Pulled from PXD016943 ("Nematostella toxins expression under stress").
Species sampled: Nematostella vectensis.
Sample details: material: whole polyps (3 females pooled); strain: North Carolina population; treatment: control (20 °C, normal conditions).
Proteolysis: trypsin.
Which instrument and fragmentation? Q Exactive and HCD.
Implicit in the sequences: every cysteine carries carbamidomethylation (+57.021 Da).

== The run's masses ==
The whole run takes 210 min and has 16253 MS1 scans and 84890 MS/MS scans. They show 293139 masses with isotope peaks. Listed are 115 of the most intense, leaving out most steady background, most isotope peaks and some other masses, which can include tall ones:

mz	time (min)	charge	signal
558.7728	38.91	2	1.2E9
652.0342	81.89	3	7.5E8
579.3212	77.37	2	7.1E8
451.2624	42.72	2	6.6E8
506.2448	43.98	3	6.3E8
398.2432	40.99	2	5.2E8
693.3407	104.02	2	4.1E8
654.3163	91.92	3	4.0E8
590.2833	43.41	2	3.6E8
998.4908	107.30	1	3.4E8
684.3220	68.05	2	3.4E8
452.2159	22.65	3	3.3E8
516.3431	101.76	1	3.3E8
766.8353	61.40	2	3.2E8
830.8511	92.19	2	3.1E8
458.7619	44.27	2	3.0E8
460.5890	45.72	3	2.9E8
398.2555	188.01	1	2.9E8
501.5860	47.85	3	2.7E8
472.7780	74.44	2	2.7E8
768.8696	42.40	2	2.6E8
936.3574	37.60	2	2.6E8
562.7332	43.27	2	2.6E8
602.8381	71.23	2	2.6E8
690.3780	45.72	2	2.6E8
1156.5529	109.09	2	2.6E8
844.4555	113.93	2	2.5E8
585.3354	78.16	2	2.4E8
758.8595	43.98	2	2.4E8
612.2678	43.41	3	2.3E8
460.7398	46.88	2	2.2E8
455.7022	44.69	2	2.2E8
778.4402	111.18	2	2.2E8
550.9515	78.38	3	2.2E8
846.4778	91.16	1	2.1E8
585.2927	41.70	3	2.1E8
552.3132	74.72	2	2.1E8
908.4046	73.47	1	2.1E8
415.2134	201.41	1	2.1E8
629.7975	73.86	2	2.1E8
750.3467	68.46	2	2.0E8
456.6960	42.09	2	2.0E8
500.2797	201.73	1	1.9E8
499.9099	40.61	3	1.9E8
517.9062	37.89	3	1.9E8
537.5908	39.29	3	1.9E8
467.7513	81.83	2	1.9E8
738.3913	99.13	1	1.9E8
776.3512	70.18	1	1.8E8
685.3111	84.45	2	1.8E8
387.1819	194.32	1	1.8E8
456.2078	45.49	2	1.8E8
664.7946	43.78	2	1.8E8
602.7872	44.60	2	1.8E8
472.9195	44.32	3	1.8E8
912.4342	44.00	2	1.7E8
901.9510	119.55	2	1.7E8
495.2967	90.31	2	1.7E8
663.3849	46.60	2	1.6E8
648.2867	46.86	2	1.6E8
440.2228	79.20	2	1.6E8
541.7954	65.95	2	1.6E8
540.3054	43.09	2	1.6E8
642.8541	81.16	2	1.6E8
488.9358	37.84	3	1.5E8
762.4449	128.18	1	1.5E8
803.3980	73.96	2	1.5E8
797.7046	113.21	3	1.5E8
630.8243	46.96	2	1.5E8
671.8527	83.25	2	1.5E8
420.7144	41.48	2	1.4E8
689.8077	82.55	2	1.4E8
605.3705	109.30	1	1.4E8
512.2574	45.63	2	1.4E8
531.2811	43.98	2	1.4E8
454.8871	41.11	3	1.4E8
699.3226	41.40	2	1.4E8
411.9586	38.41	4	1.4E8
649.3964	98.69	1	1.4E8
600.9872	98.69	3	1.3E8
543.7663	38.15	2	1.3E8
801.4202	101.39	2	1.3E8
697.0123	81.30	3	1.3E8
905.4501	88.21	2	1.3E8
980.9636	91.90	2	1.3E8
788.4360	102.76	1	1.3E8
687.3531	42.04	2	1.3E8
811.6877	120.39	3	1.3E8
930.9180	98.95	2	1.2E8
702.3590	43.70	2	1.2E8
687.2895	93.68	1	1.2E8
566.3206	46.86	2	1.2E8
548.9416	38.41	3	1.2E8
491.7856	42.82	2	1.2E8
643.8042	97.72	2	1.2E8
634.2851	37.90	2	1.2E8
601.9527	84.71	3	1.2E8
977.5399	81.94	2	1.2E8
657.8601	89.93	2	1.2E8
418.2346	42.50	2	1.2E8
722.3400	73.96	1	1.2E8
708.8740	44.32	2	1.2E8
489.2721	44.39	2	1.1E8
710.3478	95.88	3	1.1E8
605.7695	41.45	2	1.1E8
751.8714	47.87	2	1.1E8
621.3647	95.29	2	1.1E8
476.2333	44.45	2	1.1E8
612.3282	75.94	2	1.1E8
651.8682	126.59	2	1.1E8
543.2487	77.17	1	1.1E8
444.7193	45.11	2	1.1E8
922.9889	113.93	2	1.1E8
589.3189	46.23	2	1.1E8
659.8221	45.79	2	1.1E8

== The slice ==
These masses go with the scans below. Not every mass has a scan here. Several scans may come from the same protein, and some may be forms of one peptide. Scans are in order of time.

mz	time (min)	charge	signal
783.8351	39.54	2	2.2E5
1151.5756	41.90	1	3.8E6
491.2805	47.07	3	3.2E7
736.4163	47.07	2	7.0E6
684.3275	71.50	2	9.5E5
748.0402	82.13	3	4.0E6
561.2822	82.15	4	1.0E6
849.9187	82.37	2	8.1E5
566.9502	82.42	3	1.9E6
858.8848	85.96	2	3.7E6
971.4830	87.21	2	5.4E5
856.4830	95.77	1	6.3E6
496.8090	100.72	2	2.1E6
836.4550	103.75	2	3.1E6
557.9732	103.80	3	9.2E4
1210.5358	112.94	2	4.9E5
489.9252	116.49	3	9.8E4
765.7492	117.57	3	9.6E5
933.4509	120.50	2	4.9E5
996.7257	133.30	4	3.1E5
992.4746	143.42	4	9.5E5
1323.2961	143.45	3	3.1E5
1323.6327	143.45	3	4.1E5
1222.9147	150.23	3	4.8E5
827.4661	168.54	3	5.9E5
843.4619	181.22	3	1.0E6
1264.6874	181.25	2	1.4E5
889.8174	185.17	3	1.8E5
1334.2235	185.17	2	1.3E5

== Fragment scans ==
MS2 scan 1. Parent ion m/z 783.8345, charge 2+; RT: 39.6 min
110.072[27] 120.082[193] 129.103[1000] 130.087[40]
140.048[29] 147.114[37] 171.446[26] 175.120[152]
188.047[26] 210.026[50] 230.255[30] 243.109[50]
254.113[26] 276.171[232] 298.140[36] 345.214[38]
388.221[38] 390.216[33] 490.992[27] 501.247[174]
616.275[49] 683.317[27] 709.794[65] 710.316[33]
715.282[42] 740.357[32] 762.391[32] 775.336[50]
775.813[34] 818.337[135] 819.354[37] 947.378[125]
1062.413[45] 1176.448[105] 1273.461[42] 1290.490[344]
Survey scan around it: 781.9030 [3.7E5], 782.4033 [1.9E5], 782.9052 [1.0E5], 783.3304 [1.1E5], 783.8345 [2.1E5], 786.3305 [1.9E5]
Interpretation: FKNNDESDDYYR isolated at M+1
Assignment confidence: almost certain, 99%
Could also be: nothing close
Protein: glutamine--fructose-6-phosphate transaminase (isomerizing) (NEMVEDRAFT_v1g175439, A7SXV0)
Identified fragments: 1290.490: y10; 276.171: b2; 120.082: F immonium; 501.247: y3; 175.120: y1; 818.337: y6; 947.378: y7; 1176.448: y9; 709.794: y11++; 616.275: y4; 1062.413: y8; 1273.461: y10-NH3; 390.216: b3

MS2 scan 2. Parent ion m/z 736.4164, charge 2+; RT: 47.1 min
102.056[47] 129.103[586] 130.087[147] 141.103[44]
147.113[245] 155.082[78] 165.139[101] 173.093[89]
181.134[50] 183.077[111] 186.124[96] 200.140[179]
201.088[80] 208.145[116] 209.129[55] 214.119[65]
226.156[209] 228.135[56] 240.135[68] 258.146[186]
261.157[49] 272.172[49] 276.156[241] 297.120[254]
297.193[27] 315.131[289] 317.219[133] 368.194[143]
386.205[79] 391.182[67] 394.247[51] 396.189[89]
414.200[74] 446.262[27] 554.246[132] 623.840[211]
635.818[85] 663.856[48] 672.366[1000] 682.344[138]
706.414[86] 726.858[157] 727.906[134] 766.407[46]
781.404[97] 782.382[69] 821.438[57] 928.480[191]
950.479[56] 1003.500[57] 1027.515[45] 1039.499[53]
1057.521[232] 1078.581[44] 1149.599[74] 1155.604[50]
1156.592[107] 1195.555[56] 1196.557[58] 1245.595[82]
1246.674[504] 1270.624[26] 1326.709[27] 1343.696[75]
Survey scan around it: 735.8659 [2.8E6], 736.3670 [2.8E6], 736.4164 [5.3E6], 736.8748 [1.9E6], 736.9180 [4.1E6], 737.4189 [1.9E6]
Interpretation: KPPAKEDFLEGLK
Assignment confidence: almost certain, 99%
Could also be: nothing close
Protein: EF-hand domain-containing protein (NEMVEDRAFT_v1g160634, A7RMQ2)
Identified fragments: 672.366: y12++; 129.103: y1-H2O; 1246.674: y11; 147.113: y1; 623.840: y11++; 226.156: b2; 258.146: int(KE); 200.140: int(AK); 130.087: y1-NH3; 727.906: prec-NH3++; 317.219: y3; 208.145: b2-H2O; 706.414: y6; 240.135: int(KE-H2O); 821.438: y7; 950.479: y8; 209.129: b2-NH3; 394.247: b4; 1155.604: b10; 663.856: y12-NH3++; 102.056: E immonium; 766.407: b7; 1078.581: y9; 1326.709: y12-NH3; 297.193: int(PAK); 446.262: y4

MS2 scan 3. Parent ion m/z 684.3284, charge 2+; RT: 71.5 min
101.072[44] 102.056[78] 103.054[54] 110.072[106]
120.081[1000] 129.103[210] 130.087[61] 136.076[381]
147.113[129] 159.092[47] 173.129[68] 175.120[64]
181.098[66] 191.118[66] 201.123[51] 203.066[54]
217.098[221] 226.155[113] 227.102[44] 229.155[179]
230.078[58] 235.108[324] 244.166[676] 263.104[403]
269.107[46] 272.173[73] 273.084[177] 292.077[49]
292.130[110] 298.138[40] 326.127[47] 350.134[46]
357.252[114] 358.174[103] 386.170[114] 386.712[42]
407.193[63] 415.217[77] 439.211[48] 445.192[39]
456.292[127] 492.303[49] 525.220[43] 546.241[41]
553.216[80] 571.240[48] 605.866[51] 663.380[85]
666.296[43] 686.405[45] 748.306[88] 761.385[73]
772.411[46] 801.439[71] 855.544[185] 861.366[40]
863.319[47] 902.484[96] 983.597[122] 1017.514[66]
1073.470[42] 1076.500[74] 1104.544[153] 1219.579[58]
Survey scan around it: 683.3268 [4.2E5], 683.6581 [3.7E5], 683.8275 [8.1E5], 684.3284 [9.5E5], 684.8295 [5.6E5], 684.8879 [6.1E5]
Interpretation: FDSDTDTEVIPK isolated at M+1
Assignment confidence: almost certain, 99%
Could also be: nothing close
Protein: glutamine--fructose-6-phosphate transaminase (isomerizing) (NEMVEDRAFT_v1g175439, A7SXV0)
Identified fragments: 120.081: F immonium; 244.166: y2; 263.104: b2; 235.108: a2; 129.103: y1-H2O; 1104.544: y10; 147.113: y1; 357.252: y3; 226.155: y2-H2O; 902.484: y8; 102.056: E immonium; 801.439: y7; 1017.514: y9; 130.087: y1-NH3; 1219.579: y11; 203.066: int(DS); 350.134: b3; 686.405: y6; 445.192: int(DTEV)

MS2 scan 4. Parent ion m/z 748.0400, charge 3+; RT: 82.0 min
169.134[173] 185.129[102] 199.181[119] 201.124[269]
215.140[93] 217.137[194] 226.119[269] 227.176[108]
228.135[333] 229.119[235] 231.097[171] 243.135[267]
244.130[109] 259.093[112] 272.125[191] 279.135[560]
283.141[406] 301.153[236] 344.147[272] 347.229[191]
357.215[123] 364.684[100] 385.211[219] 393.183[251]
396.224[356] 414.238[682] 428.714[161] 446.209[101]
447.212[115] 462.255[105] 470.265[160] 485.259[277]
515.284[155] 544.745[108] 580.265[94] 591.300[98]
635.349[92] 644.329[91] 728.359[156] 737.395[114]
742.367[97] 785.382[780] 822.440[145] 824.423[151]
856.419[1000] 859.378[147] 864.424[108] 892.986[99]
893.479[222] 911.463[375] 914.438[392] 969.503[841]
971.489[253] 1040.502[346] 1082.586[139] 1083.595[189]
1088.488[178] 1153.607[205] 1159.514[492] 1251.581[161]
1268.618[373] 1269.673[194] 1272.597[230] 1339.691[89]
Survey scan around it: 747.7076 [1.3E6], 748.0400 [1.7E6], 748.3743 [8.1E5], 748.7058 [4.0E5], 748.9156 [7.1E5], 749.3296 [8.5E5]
Interpretation: GDKITEEEADAILAGHEDTVK isolated at M+1
Assignment confidence: almost certain, 99%
Could also be: nothing close
Protein: EF-hand domain-containing protein (NEMVEDRAFT_v1g160634, A7RMQ2)
Identified fragments: 856.419: y8; 969.503: y9; 785.382: y7; 414.238: b4; 1159.514: b11; 283.141: b3-H2O; 914.438: y17++; 396.224: b4-H2O; 485.259: y9++; 201.124: int(TV); 301.153: b3; 1272.597: b12; 347.229: y3; 1083.595: y10 iso1; 1088.488: b10; 231.097: int(TE); 428.714: y8++; 728.359: y6; 515.284: b5; 1082.586: y10; 357.215: int(DKI); 199.181: int(IL-CO); 259.093: int(EE); 244.130: int(DK); 544.745: b10++; 227.176: int(IL); 462.255: y4; 185.129: int(AI); 364.684: y6++; 591.300: y5; 580.265: b11++; 215.140: int(IT); 644.329: b6; 1339.691: y13

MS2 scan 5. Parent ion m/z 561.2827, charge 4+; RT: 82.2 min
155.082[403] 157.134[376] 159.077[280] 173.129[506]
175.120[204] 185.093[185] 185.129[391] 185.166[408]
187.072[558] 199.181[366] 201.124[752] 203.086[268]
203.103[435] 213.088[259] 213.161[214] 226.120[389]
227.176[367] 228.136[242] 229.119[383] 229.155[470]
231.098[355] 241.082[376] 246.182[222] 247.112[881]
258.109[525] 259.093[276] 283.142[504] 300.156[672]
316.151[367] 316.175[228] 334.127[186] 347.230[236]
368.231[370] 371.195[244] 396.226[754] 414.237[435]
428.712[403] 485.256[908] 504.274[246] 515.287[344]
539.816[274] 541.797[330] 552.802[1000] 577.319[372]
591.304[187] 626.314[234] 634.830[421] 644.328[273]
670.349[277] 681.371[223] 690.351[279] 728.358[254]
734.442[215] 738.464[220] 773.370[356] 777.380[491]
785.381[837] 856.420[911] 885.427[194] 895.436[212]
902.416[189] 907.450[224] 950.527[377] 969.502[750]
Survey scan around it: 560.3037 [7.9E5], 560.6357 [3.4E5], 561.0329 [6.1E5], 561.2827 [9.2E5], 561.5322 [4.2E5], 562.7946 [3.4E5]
Interpretation: GDKITEEEADAILAGHEDTVK isolated at M+1
Assignment confidence: almost certain, 99%
Could also be: nothing close
Protein: EF-hand domain-containing protein (NEMVEDRAFT_v1g160634, A7RMQ2)
Identified fragments: 856.420: y8; 485.256: y9++; 785.381: y7; 396.226: b4-H2O; 969.502: y9; 300.156: int(DAI); 258.109: int(ADA); 283.142: b3-H2O; 229.155: y2-NH3; 414.237: b4; 634.830: y12++; 428.712: y8++; 577.319: y11++; 316.151: int(DTV); 773.370: b7; 515.287: b5; 541.797: y10++; 690.351: y19+++; 670.349: y13++; 644.328: b6; 728.358: y6; 371.195: int(ADAI); 347.230: y3; 626.314: b6-H2O; 246.182: y2; 902.416: b8; 591.304: y5

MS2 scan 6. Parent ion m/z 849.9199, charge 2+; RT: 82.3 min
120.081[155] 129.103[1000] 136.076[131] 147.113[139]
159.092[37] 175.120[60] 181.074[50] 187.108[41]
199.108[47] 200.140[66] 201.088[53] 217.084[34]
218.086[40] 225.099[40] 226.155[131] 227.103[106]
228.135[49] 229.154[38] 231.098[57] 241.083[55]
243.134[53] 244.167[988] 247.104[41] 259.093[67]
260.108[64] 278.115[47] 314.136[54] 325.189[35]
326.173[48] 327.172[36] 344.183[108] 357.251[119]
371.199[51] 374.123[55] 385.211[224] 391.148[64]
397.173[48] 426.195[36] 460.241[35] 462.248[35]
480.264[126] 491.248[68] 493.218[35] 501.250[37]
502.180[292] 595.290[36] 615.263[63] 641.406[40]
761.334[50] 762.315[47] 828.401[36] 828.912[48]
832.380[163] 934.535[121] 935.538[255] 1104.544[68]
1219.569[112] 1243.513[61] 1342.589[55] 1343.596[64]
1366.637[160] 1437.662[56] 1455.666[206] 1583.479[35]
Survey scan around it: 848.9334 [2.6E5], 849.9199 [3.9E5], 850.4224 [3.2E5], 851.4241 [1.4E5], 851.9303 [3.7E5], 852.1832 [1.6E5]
Interpretation: GFKFDSDTDTEVIPK
Assignment confidence: almost certain, 99%
Could also be: nothing close
Protein: glutamine--fructose-6-phosphate transaminase (isomerizing) (NEMVEDRAFT_v1g175439, A7SXV0)
Identified fragments: 129.103: y1-H2O; 244.167: y2; 1455.666: b13; 1366.637: y12; 120.081: F immonium; 147.113: y1; 226.155: y2-H2O; 480.264: b4; 357.251: y3; 1219.569: y11; 1104.544: y10; 1343.596: b12 iso1; 1243.513: b11; 1437.662: b13-H2O; 1342.589: b12; 595.290: b5; 462.248: b4-H2O

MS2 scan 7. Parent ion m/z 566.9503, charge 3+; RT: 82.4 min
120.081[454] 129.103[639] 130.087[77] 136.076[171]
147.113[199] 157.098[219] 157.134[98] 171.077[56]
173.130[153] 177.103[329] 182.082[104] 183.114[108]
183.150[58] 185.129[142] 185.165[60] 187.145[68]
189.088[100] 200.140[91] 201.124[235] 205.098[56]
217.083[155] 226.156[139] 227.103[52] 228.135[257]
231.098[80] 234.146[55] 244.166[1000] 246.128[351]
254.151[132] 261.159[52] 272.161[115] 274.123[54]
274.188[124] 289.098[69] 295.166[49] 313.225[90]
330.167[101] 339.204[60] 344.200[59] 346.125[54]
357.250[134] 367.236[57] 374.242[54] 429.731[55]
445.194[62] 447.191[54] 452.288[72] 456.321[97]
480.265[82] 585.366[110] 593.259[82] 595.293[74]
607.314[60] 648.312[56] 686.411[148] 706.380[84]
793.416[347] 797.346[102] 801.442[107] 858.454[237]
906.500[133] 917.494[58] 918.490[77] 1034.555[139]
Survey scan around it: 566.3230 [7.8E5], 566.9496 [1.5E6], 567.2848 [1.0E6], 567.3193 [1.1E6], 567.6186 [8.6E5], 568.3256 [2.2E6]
Same neutral mass as scan 6, in a different charge state and at about the same time. Shared peaks include scan 6's b4, b5, y1, y2 and y3.
Interpretation: GFKFDSDTDTEVIPK
Assignment confidence: almost certain, 99%
Could also be: nothing close
Protein: glutamine--fructose-6-phosphate transaminase (isomerizing) (NEMVEDRAFT_v1g175439, A7SXV0)
Identified fragments: 244.166: y2; 129.103: y1-H2O; 120.081: F immonium; 177.103: a2; 147.113: y1; 686.411: y6; 226.156: y2-H2O; 357.250: y3; 585.366: y5; 801.442: y7; 797.346: b7; 330.167: int(TEV); 456.321: y4; 480.265: b4; 130.087: y1-NH3; 595.293: b5; 445.194: int(DTEV); 205.098: b2; 346.125: int(DTE)

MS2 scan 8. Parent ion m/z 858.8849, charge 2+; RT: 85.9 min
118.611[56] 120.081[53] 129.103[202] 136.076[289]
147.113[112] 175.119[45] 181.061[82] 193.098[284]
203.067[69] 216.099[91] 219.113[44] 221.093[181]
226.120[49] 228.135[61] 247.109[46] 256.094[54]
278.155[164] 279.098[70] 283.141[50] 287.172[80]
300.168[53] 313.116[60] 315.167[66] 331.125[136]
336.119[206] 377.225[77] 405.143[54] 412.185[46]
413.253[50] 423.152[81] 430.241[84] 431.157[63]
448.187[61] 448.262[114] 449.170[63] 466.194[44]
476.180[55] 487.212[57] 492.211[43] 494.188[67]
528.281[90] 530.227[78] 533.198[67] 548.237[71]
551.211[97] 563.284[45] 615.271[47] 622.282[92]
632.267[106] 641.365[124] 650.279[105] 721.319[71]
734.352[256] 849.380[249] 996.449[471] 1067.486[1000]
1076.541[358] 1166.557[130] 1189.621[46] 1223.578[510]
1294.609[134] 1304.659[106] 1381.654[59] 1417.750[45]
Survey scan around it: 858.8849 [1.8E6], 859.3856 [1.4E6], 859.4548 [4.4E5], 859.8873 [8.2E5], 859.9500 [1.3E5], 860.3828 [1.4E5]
Interpretation: GYDSAGVAFDGNDAVMK
Assignment confidence: almost certain, 99%
Could also be: nothing close
Protein: glutamine--fructose-6-phosphate transaminase (isomerizing) (NEMVEDRAFT_v1g175439, A7SXV0)
Identified fragments: 1067.486: y10; 1223.578: y12; 996.449: y9; 136.076: Y immonium; 193.098: a2; 734.352: y7; 849.380: y8; 336.119: b3; 129.103: y1-H2O; 221.093: b2; 278.155: y2; 331.125: int(DSAG); 1294.609: y13; 1166.557: y11; 448.262: y4; 147.113: y1; 632.267: b7-H2O; 650.279: b7; 551.211: b6; 622.282: a7; 216.099: int(SAG); 423.152: b4; 377.225: y3; 721.319: b8; 279.098: int(YD); 203.067: int(DS); 533.198: b6-H2O; 494.188: b5; 315.167: int(SAGV); 228.135: int(AGV); 1381.654: y14; 476.180: b5-H2O; 405.143: b4-H2O; 120.081: F immonium; 563.284: y5; 466.194: a5; 219.113: int(AF)

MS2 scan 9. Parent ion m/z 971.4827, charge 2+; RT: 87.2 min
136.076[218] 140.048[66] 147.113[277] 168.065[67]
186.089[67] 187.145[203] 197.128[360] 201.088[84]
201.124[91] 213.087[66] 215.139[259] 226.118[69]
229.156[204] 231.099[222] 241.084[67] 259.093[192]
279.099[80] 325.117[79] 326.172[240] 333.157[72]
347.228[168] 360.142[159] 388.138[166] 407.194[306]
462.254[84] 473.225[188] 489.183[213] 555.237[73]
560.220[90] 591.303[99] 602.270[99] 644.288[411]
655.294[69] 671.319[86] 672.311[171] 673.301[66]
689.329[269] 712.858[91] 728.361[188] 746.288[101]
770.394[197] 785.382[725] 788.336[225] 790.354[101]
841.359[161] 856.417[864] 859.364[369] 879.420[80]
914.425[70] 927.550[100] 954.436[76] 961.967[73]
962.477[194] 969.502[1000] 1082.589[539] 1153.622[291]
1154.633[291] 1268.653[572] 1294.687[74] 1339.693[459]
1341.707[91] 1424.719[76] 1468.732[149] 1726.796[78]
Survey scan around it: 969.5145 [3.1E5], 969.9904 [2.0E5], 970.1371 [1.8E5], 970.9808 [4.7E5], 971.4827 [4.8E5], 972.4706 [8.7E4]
Interpretation: ITEEEADAILAGHEDTVK isolated at M+1
Assignment confidence: almost certain, 99%
Could also be: nothing close
Protein: EF-hand domain-containing protein (NEMVEDRAFT_v1g160634, A7RMQ2)
Identified fragments: 969.502: y9; 856.417: y8; 785.382: y7; 1268.653: y12; 1082.589: y10; 1339.693: y13; 859.364: b8; 197.128: b2-H2O; 1154.633: y11 iso1; 1153.622: y11; 147.113: y1; 215.139: b2; 326.172: b3-H2O; 788.336: b7; 231.099: int(TE); 489.183: int(TEEE); 229.156: y2-NH3; 187.145: a2; 962.477: prec-NH3++; 259.093: int(EE); 728.361: y6; 473.225: b4; 347.228: y3; 388.138: int(EEE); 841.359: b8-H2O; 360.142: int(TEE); 1468.732: y14; 591.303: y5; 602.270: b5; 201.124: int(TV); 462.254: y4; 201.088: int(EA); 1726.796: y16; 954.436: b9-H2O; 961.967: prec-H2O++; 914.425: y17++; 655.294: b6-H2O; 241.084: int(EE-H2O); 673.301: b6; 213.087: int(TE-H2O)

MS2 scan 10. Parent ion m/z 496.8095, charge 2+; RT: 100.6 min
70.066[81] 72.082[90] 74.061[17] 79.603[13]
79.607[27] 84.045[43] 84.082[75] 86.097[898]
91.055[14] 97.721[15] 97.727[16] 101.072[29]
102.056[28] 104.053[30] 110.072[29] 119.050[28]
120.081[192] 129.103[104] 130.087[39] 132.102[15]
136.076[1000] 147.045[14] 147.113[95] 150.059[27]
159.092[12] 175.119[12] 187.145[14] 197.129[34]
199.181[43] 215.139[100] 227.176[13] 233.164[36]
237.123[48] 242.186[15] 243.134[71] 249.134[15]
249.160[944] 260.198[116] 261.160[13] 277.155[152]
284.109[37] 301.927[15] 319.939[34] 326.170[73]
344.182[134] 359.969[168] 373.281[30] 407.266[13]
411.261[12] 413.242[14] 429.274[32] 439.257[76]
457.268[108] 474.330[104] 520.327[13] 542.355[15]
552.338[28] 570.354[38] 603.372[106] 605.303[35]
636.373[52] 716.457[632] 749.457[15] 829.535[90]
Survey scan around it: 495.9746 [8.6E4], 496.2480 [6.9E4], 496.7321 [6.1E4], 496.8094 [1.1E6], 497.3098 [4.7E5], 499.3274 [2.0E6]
Interpretation: YILETLIK
Assignment confidence: almost certain, 99%
Could also be: nothing close
Protein: glutamine--fructose-6-phosphate transaminase (isomerizing) (NEMVEDRAFT_v1g175439, A7SXV0)
Identified fragments: 136.076: Y immonium; 249.160: a2; 86.097: L/I immonium; 716.457: y6; 277.155: b2; 344.182: int(LET); 260.198: y2; 457.268: int(ILET); 603.372: y5; 474.330: y4; 129.103: y1-H2O; 215.139: int(TL); 147.113: y1; 829.535: y7; 84.082: K-NH3 immonium; 326.170: int(LET-H2O); 243.134: int(LE); 199.181: int(IL-CO); 84.045: E-H2O immonium; 130.087: y1-NH3; 197.129: int(TL-H2O); 373.281: y3; 102.056: E immonium; 74.061: T immonium; 242.186: y2-H2O; 187.145: int(TL-CO); 227.176: int(IL)

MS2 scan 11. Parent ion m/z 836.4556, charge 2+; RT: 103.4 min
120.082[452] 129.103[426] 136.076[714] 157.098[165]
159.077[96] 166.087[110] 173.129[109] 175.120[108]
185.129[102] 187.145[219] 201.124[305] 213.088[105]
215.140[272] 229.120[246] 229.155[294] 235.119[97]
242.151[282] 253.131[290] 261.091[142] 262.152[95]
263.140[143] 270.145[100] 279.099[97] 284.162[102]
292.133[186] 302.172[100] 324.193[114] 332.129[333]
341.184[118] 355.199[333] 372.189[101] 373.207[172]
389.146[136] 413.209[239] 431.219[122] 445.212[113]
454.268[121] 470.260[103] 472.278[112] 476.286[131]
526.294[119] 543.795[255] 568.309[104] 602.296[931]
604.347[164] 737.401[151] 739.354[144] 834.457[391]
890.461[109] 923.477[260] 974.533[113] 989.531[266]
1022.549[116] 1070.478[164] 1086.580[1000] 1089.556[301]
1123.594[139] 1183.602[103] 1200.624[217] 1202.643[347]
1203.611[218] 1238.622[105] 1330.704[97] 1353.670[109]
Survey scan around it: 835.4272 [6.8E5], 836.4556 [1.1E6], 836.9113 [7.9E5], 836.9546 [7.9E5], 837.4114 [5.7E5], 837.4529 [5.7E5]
Interpretation: Q(+0.98)VLQLDEQIQTLSR
Assignment confidence: almost certain, 98%
Could also be: nothing close
Protein: glutamine--fructose-6-phosphate transaminase (isomerizing) (NEMVEDRAFT_v1g175439, A7SXV0)
Identified fragments: 1202.643: y10; 201.124: a2; 1089.556: y9; 229.120: b2; 604.347: y5; 476.286: y4; 324.193: b3-H2O; 974.533: y8; 175.120: y1; 470.260: b4; 1330.704: y11; 262.152: y2

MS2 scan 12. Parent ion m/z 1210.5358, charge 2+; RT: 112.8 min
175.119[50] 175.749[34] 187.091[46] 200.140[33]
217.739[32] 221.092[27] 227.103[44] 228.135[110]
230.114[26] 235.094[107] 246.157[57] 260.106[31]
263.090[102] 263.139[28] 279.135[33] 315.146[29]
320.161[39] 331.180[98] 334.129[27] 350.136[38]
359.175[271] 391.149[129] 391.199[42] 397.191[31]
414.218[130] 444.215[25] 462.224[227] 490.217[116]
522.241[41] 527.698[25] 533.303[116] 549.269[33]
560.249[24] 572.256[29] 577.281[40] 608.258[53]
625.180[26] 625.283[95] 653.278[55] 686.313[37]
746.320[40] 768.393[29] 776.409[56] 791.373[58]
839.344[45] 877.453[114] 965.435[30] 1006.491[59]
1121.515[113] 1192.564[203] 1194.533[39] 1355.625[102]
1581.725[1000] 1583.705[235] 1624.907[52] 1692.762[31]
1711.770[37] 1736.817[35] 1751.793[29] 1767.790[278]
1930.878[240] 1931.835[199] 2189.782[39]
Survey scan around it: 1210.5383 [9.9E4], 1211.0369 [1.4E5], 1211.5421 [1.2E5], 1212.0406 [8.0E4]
Interpretation: MMAGVYGEPEYADETGWSSLAR
Assignment confidence: almost certain, 99%
Could also be: nothing close
Protein: glutamine--fructose-6-phosphate transaminase (isomerizing) (NEMVEDRAFT_v1g175439, A7SXV0)
Identified fragments: 1581.725: y14; 1767.790: y16; 359.175: int(MAGV); 1930.878: y17; 462.224: a5; 1192.564: y11; 391.149: b4; 490.217: b5; 533.303: y5; 877.453: y8; 1121.515: y10; 228.135: int(AGV); 235.094: a2; 1355.625: y12; 263.090: b2; 625.283: a6; 1006.491: y9; 791.373: y14++; 246.157: y2; 776.409: y7; 653.278: b6; 175.119: y1; 839.344: b8; 227.103: int(EP); 391.199: int(AGVY); 320.161: int(GVY); 350.136: int(YGE); 1692.762: y15-H2O; 260.106: int(MAG); 263.139: int(VY); 334.129: b3; 221.092: int(YG)

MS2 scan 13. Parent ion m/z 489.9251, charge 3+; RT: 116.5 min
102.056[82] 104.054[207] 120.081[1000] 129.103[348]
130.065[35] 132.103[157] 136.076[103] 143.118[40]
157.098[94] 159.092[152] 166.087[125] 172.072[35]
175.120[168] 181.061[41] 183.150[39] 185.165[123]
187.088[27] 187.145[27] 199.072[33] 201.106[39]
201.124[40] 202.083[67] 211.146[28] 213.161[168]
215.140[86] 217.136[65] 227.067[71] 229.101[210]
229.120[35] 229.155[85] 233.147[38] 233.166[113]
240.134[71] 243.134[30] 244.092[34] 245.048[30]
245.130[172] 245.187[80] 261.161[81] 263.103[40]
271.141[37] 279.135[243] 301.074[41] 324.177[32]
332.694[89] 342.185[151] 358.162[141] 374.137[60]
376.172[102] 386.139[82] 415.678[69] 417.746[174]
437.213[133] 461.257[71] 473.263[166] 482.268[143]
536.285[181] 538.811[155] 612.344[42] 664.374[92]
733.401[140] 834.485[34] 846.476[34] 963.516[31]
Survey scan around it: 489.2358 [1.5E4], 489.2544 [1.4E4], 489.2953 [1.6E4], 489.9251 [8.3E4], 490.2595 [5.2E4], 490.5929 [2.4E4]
Interpretation: EDFLEGLKVFDR
Assignment confidence: almost certain, 99%
Could also be: nothing close
Protein: EF-hand domain-containing protein (NEMVEDRAFT_v1g160634, A7RMQ2)
Identified fragments: 120.081: F immonium; 536.285: y4; 417.746: y7++; 175.120: y1; 473.263: y8-H2O++; 538.811: y9++; 482.268: y8++; 437.213: y3; 664.374: y5; 332.694: y5++; 102.056: a1; 227.067: b2-H2O; 374.137: b3-H2O; 612.344: y10++; 834.485: y7; 324.177: y5-NH3++

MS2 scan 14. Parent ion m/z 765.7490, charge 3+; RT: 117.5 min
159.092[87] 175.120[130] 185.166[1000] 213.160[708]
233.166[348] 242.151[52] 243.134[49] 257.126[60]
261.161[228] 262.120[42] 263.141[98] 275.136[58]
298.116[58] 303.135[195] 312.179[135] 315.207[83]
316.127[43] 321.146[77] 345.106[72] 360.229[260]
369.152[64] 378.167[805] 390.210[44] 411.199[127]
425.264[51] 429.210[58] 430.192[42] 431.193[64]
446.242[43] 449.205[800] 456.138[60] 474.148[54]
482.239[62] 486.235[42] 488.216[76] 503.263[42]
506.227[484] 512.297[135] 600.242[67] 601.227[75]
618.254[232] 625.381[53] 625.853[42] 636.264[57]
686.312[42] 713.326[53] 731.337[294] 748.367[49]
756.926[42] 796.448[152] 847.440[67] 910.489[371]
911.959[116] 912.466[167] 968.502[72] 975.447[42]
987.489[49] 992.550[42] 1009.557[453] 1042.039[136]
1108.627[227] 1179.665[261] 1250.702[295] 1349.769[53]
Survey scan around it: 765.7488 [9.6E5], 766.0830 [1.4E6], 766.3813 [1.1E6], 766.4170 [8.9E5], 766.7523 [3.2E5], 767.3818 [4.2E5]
Interpretation: VIFLEDNDVAAVVNGNLSIHR
Assignment confidence: almost certain, 99%
Could also be: nothing close
Protein: glutamine--fructose-6-phosphate transaminase (isomerizing) (NEMVEDRAFT_v1g175439, A7SXV0)
Identified fragments: 185.166: a2; 213.160: b2; 1009.557: y9; 910.489: y8; 233.166: int(IF-CO); 1250.702: y12; 1179.665: y11; 360.229: b3; 261.161: int(IF); 1108.627: y10; 912.466: y17++ iso1; 796.448: y7; 1042.039: y19++; 512.297: y4; 312.179: y2; 175.120: y1; 911.959: y17++; 345.106: int(DND); 968.502: y18++; 847.440: y16++; 474.148: int(EDND); 1349.769: y13; 625.381: y5; 242.151: int(VAA); 425.264: y3; 243.134: int(LE); 390.210: y7-NH3++; 625.853: y12++

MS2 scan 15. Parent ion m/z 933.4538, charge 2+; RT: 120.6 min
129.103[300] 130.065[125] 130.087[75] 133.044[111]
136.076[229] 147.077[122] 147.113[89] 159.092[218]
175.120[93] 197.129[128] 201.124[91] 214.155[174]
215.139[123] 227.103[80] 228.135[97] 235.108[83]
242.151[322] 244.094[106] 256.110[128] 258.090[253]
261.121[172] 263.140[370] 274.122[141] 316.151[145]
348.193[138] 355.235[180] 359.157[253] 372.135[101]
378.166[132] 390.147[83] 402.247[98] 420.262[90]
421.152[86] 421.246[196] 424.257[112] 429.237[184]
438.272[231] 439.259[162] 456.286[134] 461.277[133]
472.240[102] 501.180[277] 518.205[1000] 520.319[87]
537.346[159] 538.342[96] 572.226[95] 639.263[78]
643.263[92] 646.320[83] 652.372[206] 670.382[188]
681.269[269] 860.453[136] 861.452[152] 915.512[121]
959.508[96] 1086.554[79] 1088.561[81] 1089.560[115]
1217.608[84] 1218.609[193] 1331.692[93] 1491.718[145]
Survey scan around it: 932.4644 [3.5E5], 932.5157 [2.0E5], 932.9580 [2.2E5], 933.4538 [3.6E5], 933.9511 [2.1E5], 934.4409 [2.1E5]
Interpretation: QILTLCEVEVYPCNQ
Assignment confidence: highly likely, 95%
Could also be: nothing close
Protein: Fucolectin tachylectin-4 pentraxin-1 domain-containing protein (NEMVEDRAFT_v1g221173, A7T225)
Identified fragments: 518.205: y4; 242.151: b2; 501.180: y4-NH3; 681.269: y5; 438.272: b4-H2O; 136.076: Y immonium; 355.235: b3; 214.155: a2; 261.121: y2; 439.259: b4-NH3; 456.286: b4; 147.077: y1; 133.044: C(cam) immonium; 244.094: y2-NH3; 372.135: int(PCN); 421.152: y3; 1086.554: b9

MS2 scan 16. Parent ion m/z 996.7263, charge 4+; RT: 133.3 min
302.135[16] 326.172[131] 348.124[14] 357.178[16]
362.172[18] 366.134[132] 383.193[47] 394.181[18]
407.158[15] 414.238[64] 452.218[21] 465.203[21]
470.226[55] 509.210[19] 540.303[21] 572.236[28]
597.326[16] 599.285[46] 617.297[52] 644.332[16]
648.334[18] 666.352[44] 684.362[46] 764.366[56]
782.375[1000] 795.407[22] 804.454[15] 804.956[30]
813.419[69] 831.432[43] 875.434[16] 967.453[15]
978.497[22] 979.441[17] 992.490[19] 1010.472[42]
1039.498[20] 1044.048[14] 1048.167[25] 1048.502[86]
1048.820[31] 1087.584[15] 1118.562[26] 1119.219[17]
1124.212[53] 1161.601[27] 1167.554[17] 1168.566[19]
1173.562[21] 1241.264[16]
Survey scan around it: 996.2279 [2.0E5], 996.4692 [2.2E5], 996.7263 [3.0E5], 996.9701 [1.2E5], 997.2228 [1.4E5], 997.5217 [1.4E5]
Interpretation: GDKITEEEADAILAGHEDTVKGEVDYNELIDFVM(+15.99)AE isolated at M+2
Assignment confidence: about even, 55%
Could also be: nothing close
Protein: EF-hand domain-containing protein (NEMVEDRAFT_v1g160634, A7RMQ2), if the peptide is right
Identified fragments: 366.134: y3; 1048.502: b29+++ iso1; 414.238: b4; 1124.212: b31+++; 1010.472: b28+++; 1048.167: b29+++; 465.203: y4; 1039.498: b20-NH3++; 644.332: b6; 302.135: y3-CH4SO; 967.453: b27+++; 348.124: y3-H2O

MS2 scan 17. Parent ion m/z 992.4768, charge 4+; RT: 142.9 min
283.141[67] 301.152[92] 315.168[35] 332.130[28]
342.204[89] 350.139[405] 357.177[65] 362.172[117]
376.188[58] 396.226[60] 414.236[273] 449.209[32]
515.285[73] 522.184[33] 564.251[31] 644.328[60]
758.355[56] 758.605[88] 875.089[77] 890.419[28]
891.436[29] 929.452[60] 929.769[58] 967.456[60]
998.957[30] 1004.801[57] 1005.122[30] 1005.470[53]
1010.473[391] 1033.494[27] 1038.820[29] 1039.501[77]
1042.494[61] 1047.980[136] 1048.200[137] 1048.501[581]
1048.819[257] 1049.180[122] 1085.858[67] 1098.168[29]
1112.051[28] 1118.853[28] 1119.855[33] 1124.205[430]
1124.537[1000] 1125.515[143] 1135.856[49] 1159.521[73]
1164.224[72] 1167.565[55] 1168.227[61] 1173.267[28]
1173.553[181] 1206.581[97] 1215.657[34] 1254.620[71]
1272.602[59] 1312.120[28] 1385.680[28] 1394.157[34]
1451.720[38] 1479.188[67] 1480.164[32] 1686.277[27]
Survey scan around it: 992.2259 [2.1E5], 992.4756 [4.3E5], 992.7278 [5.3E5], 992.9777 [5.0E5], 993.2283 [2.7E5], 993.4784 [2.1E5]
Interpretation: GDKITEEEADAILAGHEDTVKGEVDYNELIDFVMAE isolated at M+1
Assignment confidence: highly likely, 95%
Could also be: nothing close
Protein: EF-hand domain-containing protein (NEMVEDRAFT_v1g160634, A7RMQ2)
Identified fragments: 1124.537: b31+++ iso1; 1048.501: y9-H2O; 1124.205: b31+++; 350.139: y3; 1010.473: b28+++; 414.236: b4; 362.172: int(DFV); 301.152: b3; 342.204: int(LID); 875.089: b25+++; 1039.501: b20-NH3++; 515.285: b5; 1159.521: b11; 1254.620: b24++; 1085.858: b30+++; 283.141: b3-H2O; 357.177: int(NEL); 929.452: b26+++; 396.226: b4-H2O; 967.456: b27+++; 644.328: b6; 1272.602: b12; 376.188: int(IDF); 315.168: int(KGE); 522.184: int(DYNE); 449.209: y4; 332.130: y3-H2O; 1385.680: b13; 890.419: b17++; 1312.120: b25++; 1112.051: b21++

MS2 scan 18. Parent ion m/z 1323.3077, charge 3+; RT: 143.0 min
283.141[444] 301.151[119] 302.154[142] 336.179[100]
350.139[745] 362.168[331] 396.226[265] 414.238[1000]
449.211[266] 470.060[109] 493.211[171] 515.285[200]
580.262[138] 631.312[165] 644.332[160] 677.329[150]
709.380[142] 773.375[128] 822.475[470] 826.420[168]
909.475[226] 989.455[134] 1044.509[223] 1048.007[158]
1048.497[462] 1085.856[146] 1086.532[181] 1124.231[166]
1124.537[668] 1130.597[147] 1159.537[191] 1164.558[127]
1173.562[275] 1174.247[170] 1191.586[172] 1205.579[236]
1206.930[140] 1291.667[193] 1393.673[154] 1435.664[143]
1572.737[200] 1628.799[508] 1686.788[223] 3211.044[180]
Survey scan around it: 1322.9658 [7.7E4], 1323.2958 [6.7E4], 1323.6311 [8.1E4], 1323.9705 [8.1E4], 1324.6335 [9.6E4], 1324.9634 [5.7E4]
Interpretation: GDKITEEEADAILAGHEDTVKGEVDYNELIDFVMAE isolated at M+2
Assignment confidence: more likely than not, 80%
Could also be: GDKITEEEADAILAGHEDTVKGEVDYN(+0.98)ELIDFVMAE isolated at M+1, less likely, 5%
The 1 Da shift has two readings: isotope or deamidation.
Protein: EF-hand domain-containing protein (NEMVEDRAFT_v1g160634, A7RMQ2)
Identified fragments for the leading candidate: 414.238: b4; 350.139: y3; 1048.497: y9-H2O; 283.141: b3-H2O; 449.211: y4; 396.226: b4-H2O; 1686.788: y14; 515.285: b5; 1159.537: b11; 644.332: b6; 1048.007: b20++; 1393.673: b26++; 302.154: int(VMA); 580.262: b11++; 989.455: b19-H2O++; 773.375: b7; 301.151: b3

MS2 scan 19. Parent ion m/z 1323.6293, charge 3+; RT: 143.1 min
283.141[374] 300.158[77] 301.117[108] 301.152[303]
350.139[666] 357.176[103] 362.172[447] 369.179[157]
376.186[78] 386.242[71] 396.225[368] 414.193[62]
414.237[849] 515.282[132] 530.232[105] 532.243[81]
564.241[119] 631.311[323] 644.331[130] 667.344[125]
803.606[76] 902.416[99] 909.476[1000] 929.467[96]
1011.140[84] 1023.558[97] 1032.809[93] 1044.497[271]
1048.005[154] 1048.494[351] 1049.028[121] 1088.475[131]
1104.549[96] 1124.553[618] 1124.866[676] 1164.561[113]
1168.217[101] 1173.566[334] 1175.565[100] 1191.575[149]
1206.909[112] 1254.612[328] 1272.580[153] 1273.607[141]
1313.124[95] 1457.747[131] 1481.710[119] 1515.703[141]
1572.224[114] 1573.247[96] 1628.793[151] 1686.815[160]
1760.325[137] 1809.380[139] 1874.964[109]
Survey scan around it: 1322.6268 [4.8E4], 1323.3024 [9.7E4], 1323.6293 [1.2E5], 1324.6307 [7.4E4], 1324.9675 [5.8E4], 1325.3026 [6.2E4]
Interpretation: GDKITEEEADAILAGHEDTVKGEVDYN(+0.98)ELIDFVMAE isolated at M+2
Assignment confidence: highly likely, 85%
Could also be: nothing close
Protein: EF-hand domain-containing protein (NEMVEDRAFT_v1g160634, A7RMQ2)
Identified fragments: 414.237: b4; 350.139: y3; 362.172: int(DFV); 283.141: b3-H2O; 396.225: b4-H2O; 1048.494: y9-H2O; 1254.612: b24++; 301.152: b3; 1048.005: b20++; 1272.580: b12; 1628.793: b30++; 1515.703: b28++; 1809.380: b33++; 515.282: b5; 1088.475: b10; 644.331: b6; 1572.224: b29++; 902.416: b8; 376.186: int(IDF); 300.158: int(DAI); 386.242: a4

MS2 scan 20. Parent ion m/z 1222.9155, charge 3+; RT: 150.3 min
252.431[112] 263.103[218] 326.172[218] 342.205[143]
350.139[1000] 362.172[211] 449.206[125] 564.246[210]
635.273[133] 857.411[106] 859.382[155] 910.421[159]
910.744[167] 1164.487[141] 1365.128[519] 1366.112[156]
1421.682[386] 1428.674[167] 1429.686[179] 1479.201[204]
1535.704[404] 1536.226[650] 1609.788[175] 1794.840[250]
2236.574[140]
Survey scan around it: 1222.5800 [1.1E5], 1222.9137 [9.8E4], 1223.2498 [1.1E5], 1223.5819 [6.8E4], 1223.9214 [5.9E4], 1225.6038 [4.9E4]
Interpretation: ITEEEADAILAGHEDTVKGEVDYNELIDFVMAE isolated at M+1
Assignment confidence: about even, 60%
Could also be: nothing close
Protein: EF-hand domain-containing protein (NEMVEDRAFT_v1g160634, A7RMQ2), if the peptide is right
Identified fragments: 350.139: y3; 1365.128: b25++; 1535.704: b28++; 1421.682: b26++; 1794.840: b17; 326.172: b3-H2O; 263.103: int(DF); 362.172: int(DFV); 859.382: b8; 342.205: int(LID); 449.206: y4

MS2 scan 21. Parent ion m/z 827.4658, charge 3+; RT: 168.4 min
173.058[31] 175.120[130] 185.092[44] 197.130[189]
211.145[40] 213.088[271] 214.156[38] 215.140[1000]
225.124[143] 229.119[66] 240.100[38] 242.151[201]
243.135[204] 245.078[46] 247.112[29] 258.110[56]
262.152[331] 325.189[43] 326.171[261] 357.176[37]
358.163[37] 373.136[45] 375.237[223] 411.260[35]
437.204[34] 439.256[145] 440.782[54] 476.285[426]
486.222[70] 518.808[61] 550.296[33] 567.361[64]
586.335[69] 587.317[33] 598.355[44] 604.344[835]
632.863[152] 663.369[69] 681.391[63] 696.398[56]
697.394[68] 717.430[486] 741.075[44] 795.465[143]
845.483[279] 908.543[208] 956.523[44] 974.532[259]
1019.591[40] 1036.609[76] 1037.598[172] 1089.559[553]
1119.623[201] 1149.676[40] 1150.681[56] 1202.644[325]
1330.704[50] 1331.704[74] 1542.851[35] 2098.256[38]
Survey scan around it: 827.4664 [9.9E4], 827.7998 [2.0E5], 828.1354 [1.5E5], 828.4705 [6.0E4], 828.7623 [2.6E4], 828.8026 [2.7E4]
Compared with scan 11, this peptide measures about 808.48 Da heavier. The peaks in common include that scan's y1, y2, y4, y5, y8, y9, y10 and y11. Moved by the same mass: that scan's b2 to 1037.598 (b9 here).
Interpretation: ELPDLIKQ(+0.98)VLQLDEQIQTLSR
Assignment confidence: about even, 60%
Could also be: ELPDLIKQVLQ(+0.98)LDEQIQTLSR, less likely, 10%; ELPDLIKQVLQLDEQIQTLSR isolated at M+1, less likely, 5%
Protein: glutamine--fructose-6-phosphate transaminase (isomerizing) (NEMVEDRAFT_v1g175439, A7SXV0), if the peptide is right
Identified fragments for the leading candidate: 215.140: a2; 604.344: y5; 1089.559: y9; 717.430: y6; 476.285: y4; 262.152: y2; 1202.644: y10; 845.483: y7; 213.088: int(PD); 326.171: int(LPD); 974.532: y8; 375.237: y3; 243.135: b2; 242.151: int(LQ); 1119.623: y19++; 1037.598: b9; 439.256: int(LPDL); 225.124: b2-H2O; 175.120: y1; 1331.704: y11 iso1; 486.222: int(QLDE); 586.335: y5-H2O; 663.369: b6-H2O; 229.119: int(DL); 681.391: b6; 696.398: int(PDLIKQ(+0.98)); 258.110: int(EQ); 1150.681: b10; 1330.704: y11; 245.078: int(DE); 373.136: int(DEQ); 956.523: y8-H2O; 185.092: int(PD-CO); 1019.591: b9-H2O; 211.145: int(LP); 214.156: int(LQ-CO); 240.100: int(EQ-H2O); 357.176: int(QLD); 358.163: int(LDE); 1542.851: y13; 437.204: b4-H2O; 550.296: b5-H2O; 587.317: y5-NH3

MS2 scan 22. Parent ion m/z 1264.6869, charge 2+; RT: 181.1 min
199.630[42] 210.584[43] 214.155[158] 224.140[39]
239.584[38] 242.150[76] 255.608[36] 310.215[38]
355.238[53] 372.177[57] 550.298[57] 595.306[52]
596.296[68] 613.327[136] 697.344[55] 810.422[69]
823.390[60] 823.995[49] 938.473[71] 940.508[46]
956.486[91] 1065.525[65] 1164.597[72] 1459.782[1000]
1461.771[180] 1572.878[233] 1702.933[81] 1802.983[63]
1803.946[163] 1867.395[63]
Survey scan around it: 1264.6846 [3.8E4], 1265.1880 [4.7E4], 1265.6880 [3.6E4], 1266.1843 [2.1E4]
Interpretation: QIIEELTELPVVVELASDFLDR
Assignment confidence: highly likely, 90%
Could also be: nothing close
Protein: glutamine--fructose-6-phosphate transaminase (isomerizing) (NEMVEDRAFT_v1g175439, A7SXV0)
Identified fragments: 1459.782: y13; 1572.878: y14; 214.155: a2; 613.327: b5; 956.486: b8; 242.150: b2; 1164.597: y10; 938.473: b8-H2O; 810.422: b7-NH3; 596.296: b5-NH3; 1065.525: y9; 1802.983: y16; 823.390: y7; 372.177: int(IEE); 550.298: y4; 355.238: b3; 595.306: b5-H2O; 224.140: b2-H2O; 310.215: int(LPV)

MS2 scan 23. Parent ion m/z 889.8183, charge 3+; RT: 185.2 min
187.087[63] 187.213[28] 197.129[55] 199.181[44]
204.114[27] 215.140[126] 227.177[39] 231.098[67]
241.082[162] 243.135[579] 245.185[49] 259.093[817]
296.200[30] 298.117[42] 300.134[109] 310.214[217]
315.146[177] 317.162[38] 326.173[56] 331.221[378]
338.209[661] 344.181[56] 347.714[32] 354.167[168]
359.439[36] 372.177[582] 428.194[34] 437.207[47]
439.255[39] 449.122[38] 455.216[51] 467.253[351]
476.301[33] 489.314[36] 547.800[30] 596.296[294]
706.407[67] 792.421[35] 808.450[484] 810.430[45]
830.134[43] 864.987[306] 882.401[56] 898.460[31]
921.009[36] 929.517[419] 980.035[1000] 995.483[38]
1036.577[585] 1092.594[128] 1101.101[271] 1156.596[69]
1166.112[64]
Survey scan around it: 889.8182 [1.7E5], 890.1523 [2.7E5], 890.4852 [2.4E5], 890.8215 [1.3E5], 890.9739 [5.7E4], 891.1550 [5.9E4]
Interpretation: (-17.03)-QIIEELTELPVVVELASDFLDRR
Assignment confidence: highly likely, 90%
Could also be: nothing close
Protein: glutamine--fructose-6-phosphate transaminase (isomerizing) (NEMVEDRAFT_v1g175439, A7SXV0)
Identified fragments: 980.035: y17++; 259.093: int(EE); 338.209: b3; 1036.577: y18++; 372.177: int(IEE); 243.135: int(IE); 808.450: y14++; 929.517: y16++; 331.221: y2; 467.253: b4; 864.987: y15++; 596.296: b5; 1101.101: y19++; 310.214: a3; 354.167: int(IEE-H2O); 241.082: int(EE-H2O); 1092.594: y9; 215.140: int(LT); 706.407: y5; 231.098: int(TE); 344.181: int(ELT); 326.173: int(ELT-H2O); 197.129: a2; 810.430: b7; 199.181: int(II-CO); 439.255: a4; 227.177: int(II); 921.009: y16-NH3++; 792.421: b7-H2O; 296.200: int(PVV)

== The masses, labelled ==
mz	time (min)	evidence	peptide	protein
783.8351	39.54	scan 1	FKNNDESDDYYR isolated at M+1	glutamine--fructose-6-phosphate transaminase (isomerizing) (A7SXV0)
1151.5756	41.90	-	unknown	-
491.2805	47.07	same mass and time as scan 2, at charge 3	KPPAKEDFLEGLK	EF-hand domain-containing protein (A7RMQ2)
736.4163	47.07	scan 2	KPPAKEDFLEGLK	EF-hand domain-containing protein (A7RMQ2)
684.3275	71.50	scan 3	FDSDTDTEVIPK isolated at M+1	glutamine--fructose-6-phosphate transaminase (isomerizing) (A7SXV0)
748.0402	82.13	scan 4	GDKITEEEADAILAGHEDTVK isolated at M+1	EF-hand domain-containing protein (A7RMQ2)
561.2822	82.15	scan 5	GDKITEEEADAILAGHEDTVK isolated at M+1	EF-hand domain-containing protein (A7RMQ2)
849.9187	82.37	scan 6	GFKFDSDTDTEVIPK	glutamine--fructose-6-phosphate transaminase (isomerizing) (A7SXV0)
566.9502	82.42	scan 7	GFKFDSDTDTEVIPK	glutamine--fructose-6-phosphate transaminase (isomerizing) (A7SXV0)
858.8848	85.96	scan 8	GYDSAGVAFDGNDAVMK	glutamine--fructose-6-phosphate transaminase (isomerizing) (A7SXV0)
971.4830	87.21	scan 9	ITEEEADAILAGHEDTVK isolated at M+1	EF-hand domain-containing protein (A7RMQ2)
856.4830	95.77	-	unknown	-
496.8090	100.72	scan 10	YILETLIK	glutamine--fructose-6-phosphate transaminase (isomerizing) (A7SXV0)
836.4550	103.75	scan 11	Q(+0.98)VLQLDEQIQTLSR	glutamine--fructose-6-phosphate transaminase (isomerizing) (A7SXV0)
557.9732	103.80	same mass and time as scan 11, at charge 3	Q(+0.98)VLQLDEQIQTLSR	glutamine--fructose-6-phosphate transaminase (isomerizing) (A7SXV0)
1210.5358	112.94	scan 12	MMAGVYGEPEYADETGWSSLAR	glutamine--fructose-6-phosphate transaminase (isomerizing) (A7SXV0)
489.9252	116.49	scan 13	EDFLEGLKVFDR	EF-hand domain-containing protein (A7RMQ2)
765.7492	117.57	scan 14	VIFLEDNDVAAVVNGNLSIHR	glutamine--fructose-6-phosphate transaminase (isomerizing) (A7SXV0)
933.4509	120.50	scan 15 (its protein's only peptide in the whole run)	QILTLCEVEVYPCNQ	Fucolectin tachylectin-4 pentraxin-1 domain-containing protein (A7T225) (rests on one peptide)
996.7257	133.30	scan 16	GDKITEEEADAILAGHEDTVKGEVDYNELIDFVM(+15.99)AE isolated at M+2 (uncertain)	EF-hand domain-containing protein (A7RMQ2), if the peptide is right
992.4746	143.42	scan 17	GDKITEEEADAILAGHEDTVKGEVDYNELIDFVMAE isolated at M+1	EF-hand domain-containing protein (A7RMQ2)
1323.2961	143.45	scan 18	GDKITEEEADAILAGHEDTVKGEVDYNELIDFVMAE isolated at M+2 (uncertain)	EF-hand domain-containing protein (A7RMQ2)
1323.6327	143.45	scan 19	GDKITEEEADAILAGHEDTVKGEVDYN(+0.98)ELIDFVMAE isolated at M+2	EF-hand domain-containing protein (A7RMQ2)
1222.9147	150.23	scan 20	ITEEEADAILAGHEDTVKGEVDYNELIDFVMAE isolated at M+1 (uncertain)	EF-hand domain-containing protein (A7RMQ2), if the peptide is right
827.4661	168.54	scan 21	ELPDLIKQ(+0.98)VLQLDEQIQTLSR (uncertain)	glutamine--fructose-6-phosphate transaminase (isomerizing) (A7SXV0), if the peptide is right
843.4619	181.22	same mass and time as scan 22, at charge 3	QIIEELTELPVVVELASDFLDR	glutamine--fructose-6-phosphate transaminase (isomerizing) (A7SXV0)
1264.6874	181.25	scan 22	QIIEELTELPVVVELASDFLDR	glutamine--fructose-6-phosphate transaminase (isomerizing) (A7SXV0)
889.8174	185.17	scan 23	(-17.03)-QIIEELTELPVVVELASDFLDRR	glutamine--fructose-6-phosphate transaminase (isomerizing) (A7SXV0)
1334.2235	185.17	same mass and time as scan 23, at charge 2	(-17.03)-QIIEELTELPVVVELASDFLDRR	glutamine--fructose-6-phosphate transaminase (isomerizing) (A7SXV0)

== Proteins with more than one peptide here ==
- Scans 1, 3, 6, 7, 8, 10, 11, 12, 14, 22 and 23: 10 peptides of glutamine--fructose-6-phosphate transaminase (isomerizing) (NEMVEDRAFT_v1g175439, A7SXV0). These scans cover residues 18-25, 34-50, 132-146, 226-247, 271-303, 393-415 and 526-539 of its 569 residues. Scan 21 may belong here too.
- Scans 2, 4, 5, 9, 13, 17, 18 and 19: 5 peptides of EF-hand domain-containing protein (NEMVEDRAFT_v1g160634, A7RMQ2). These scans cover residues 76-92 and 111-146 of its 146 residues. Scans 16 and 20 may belong here too.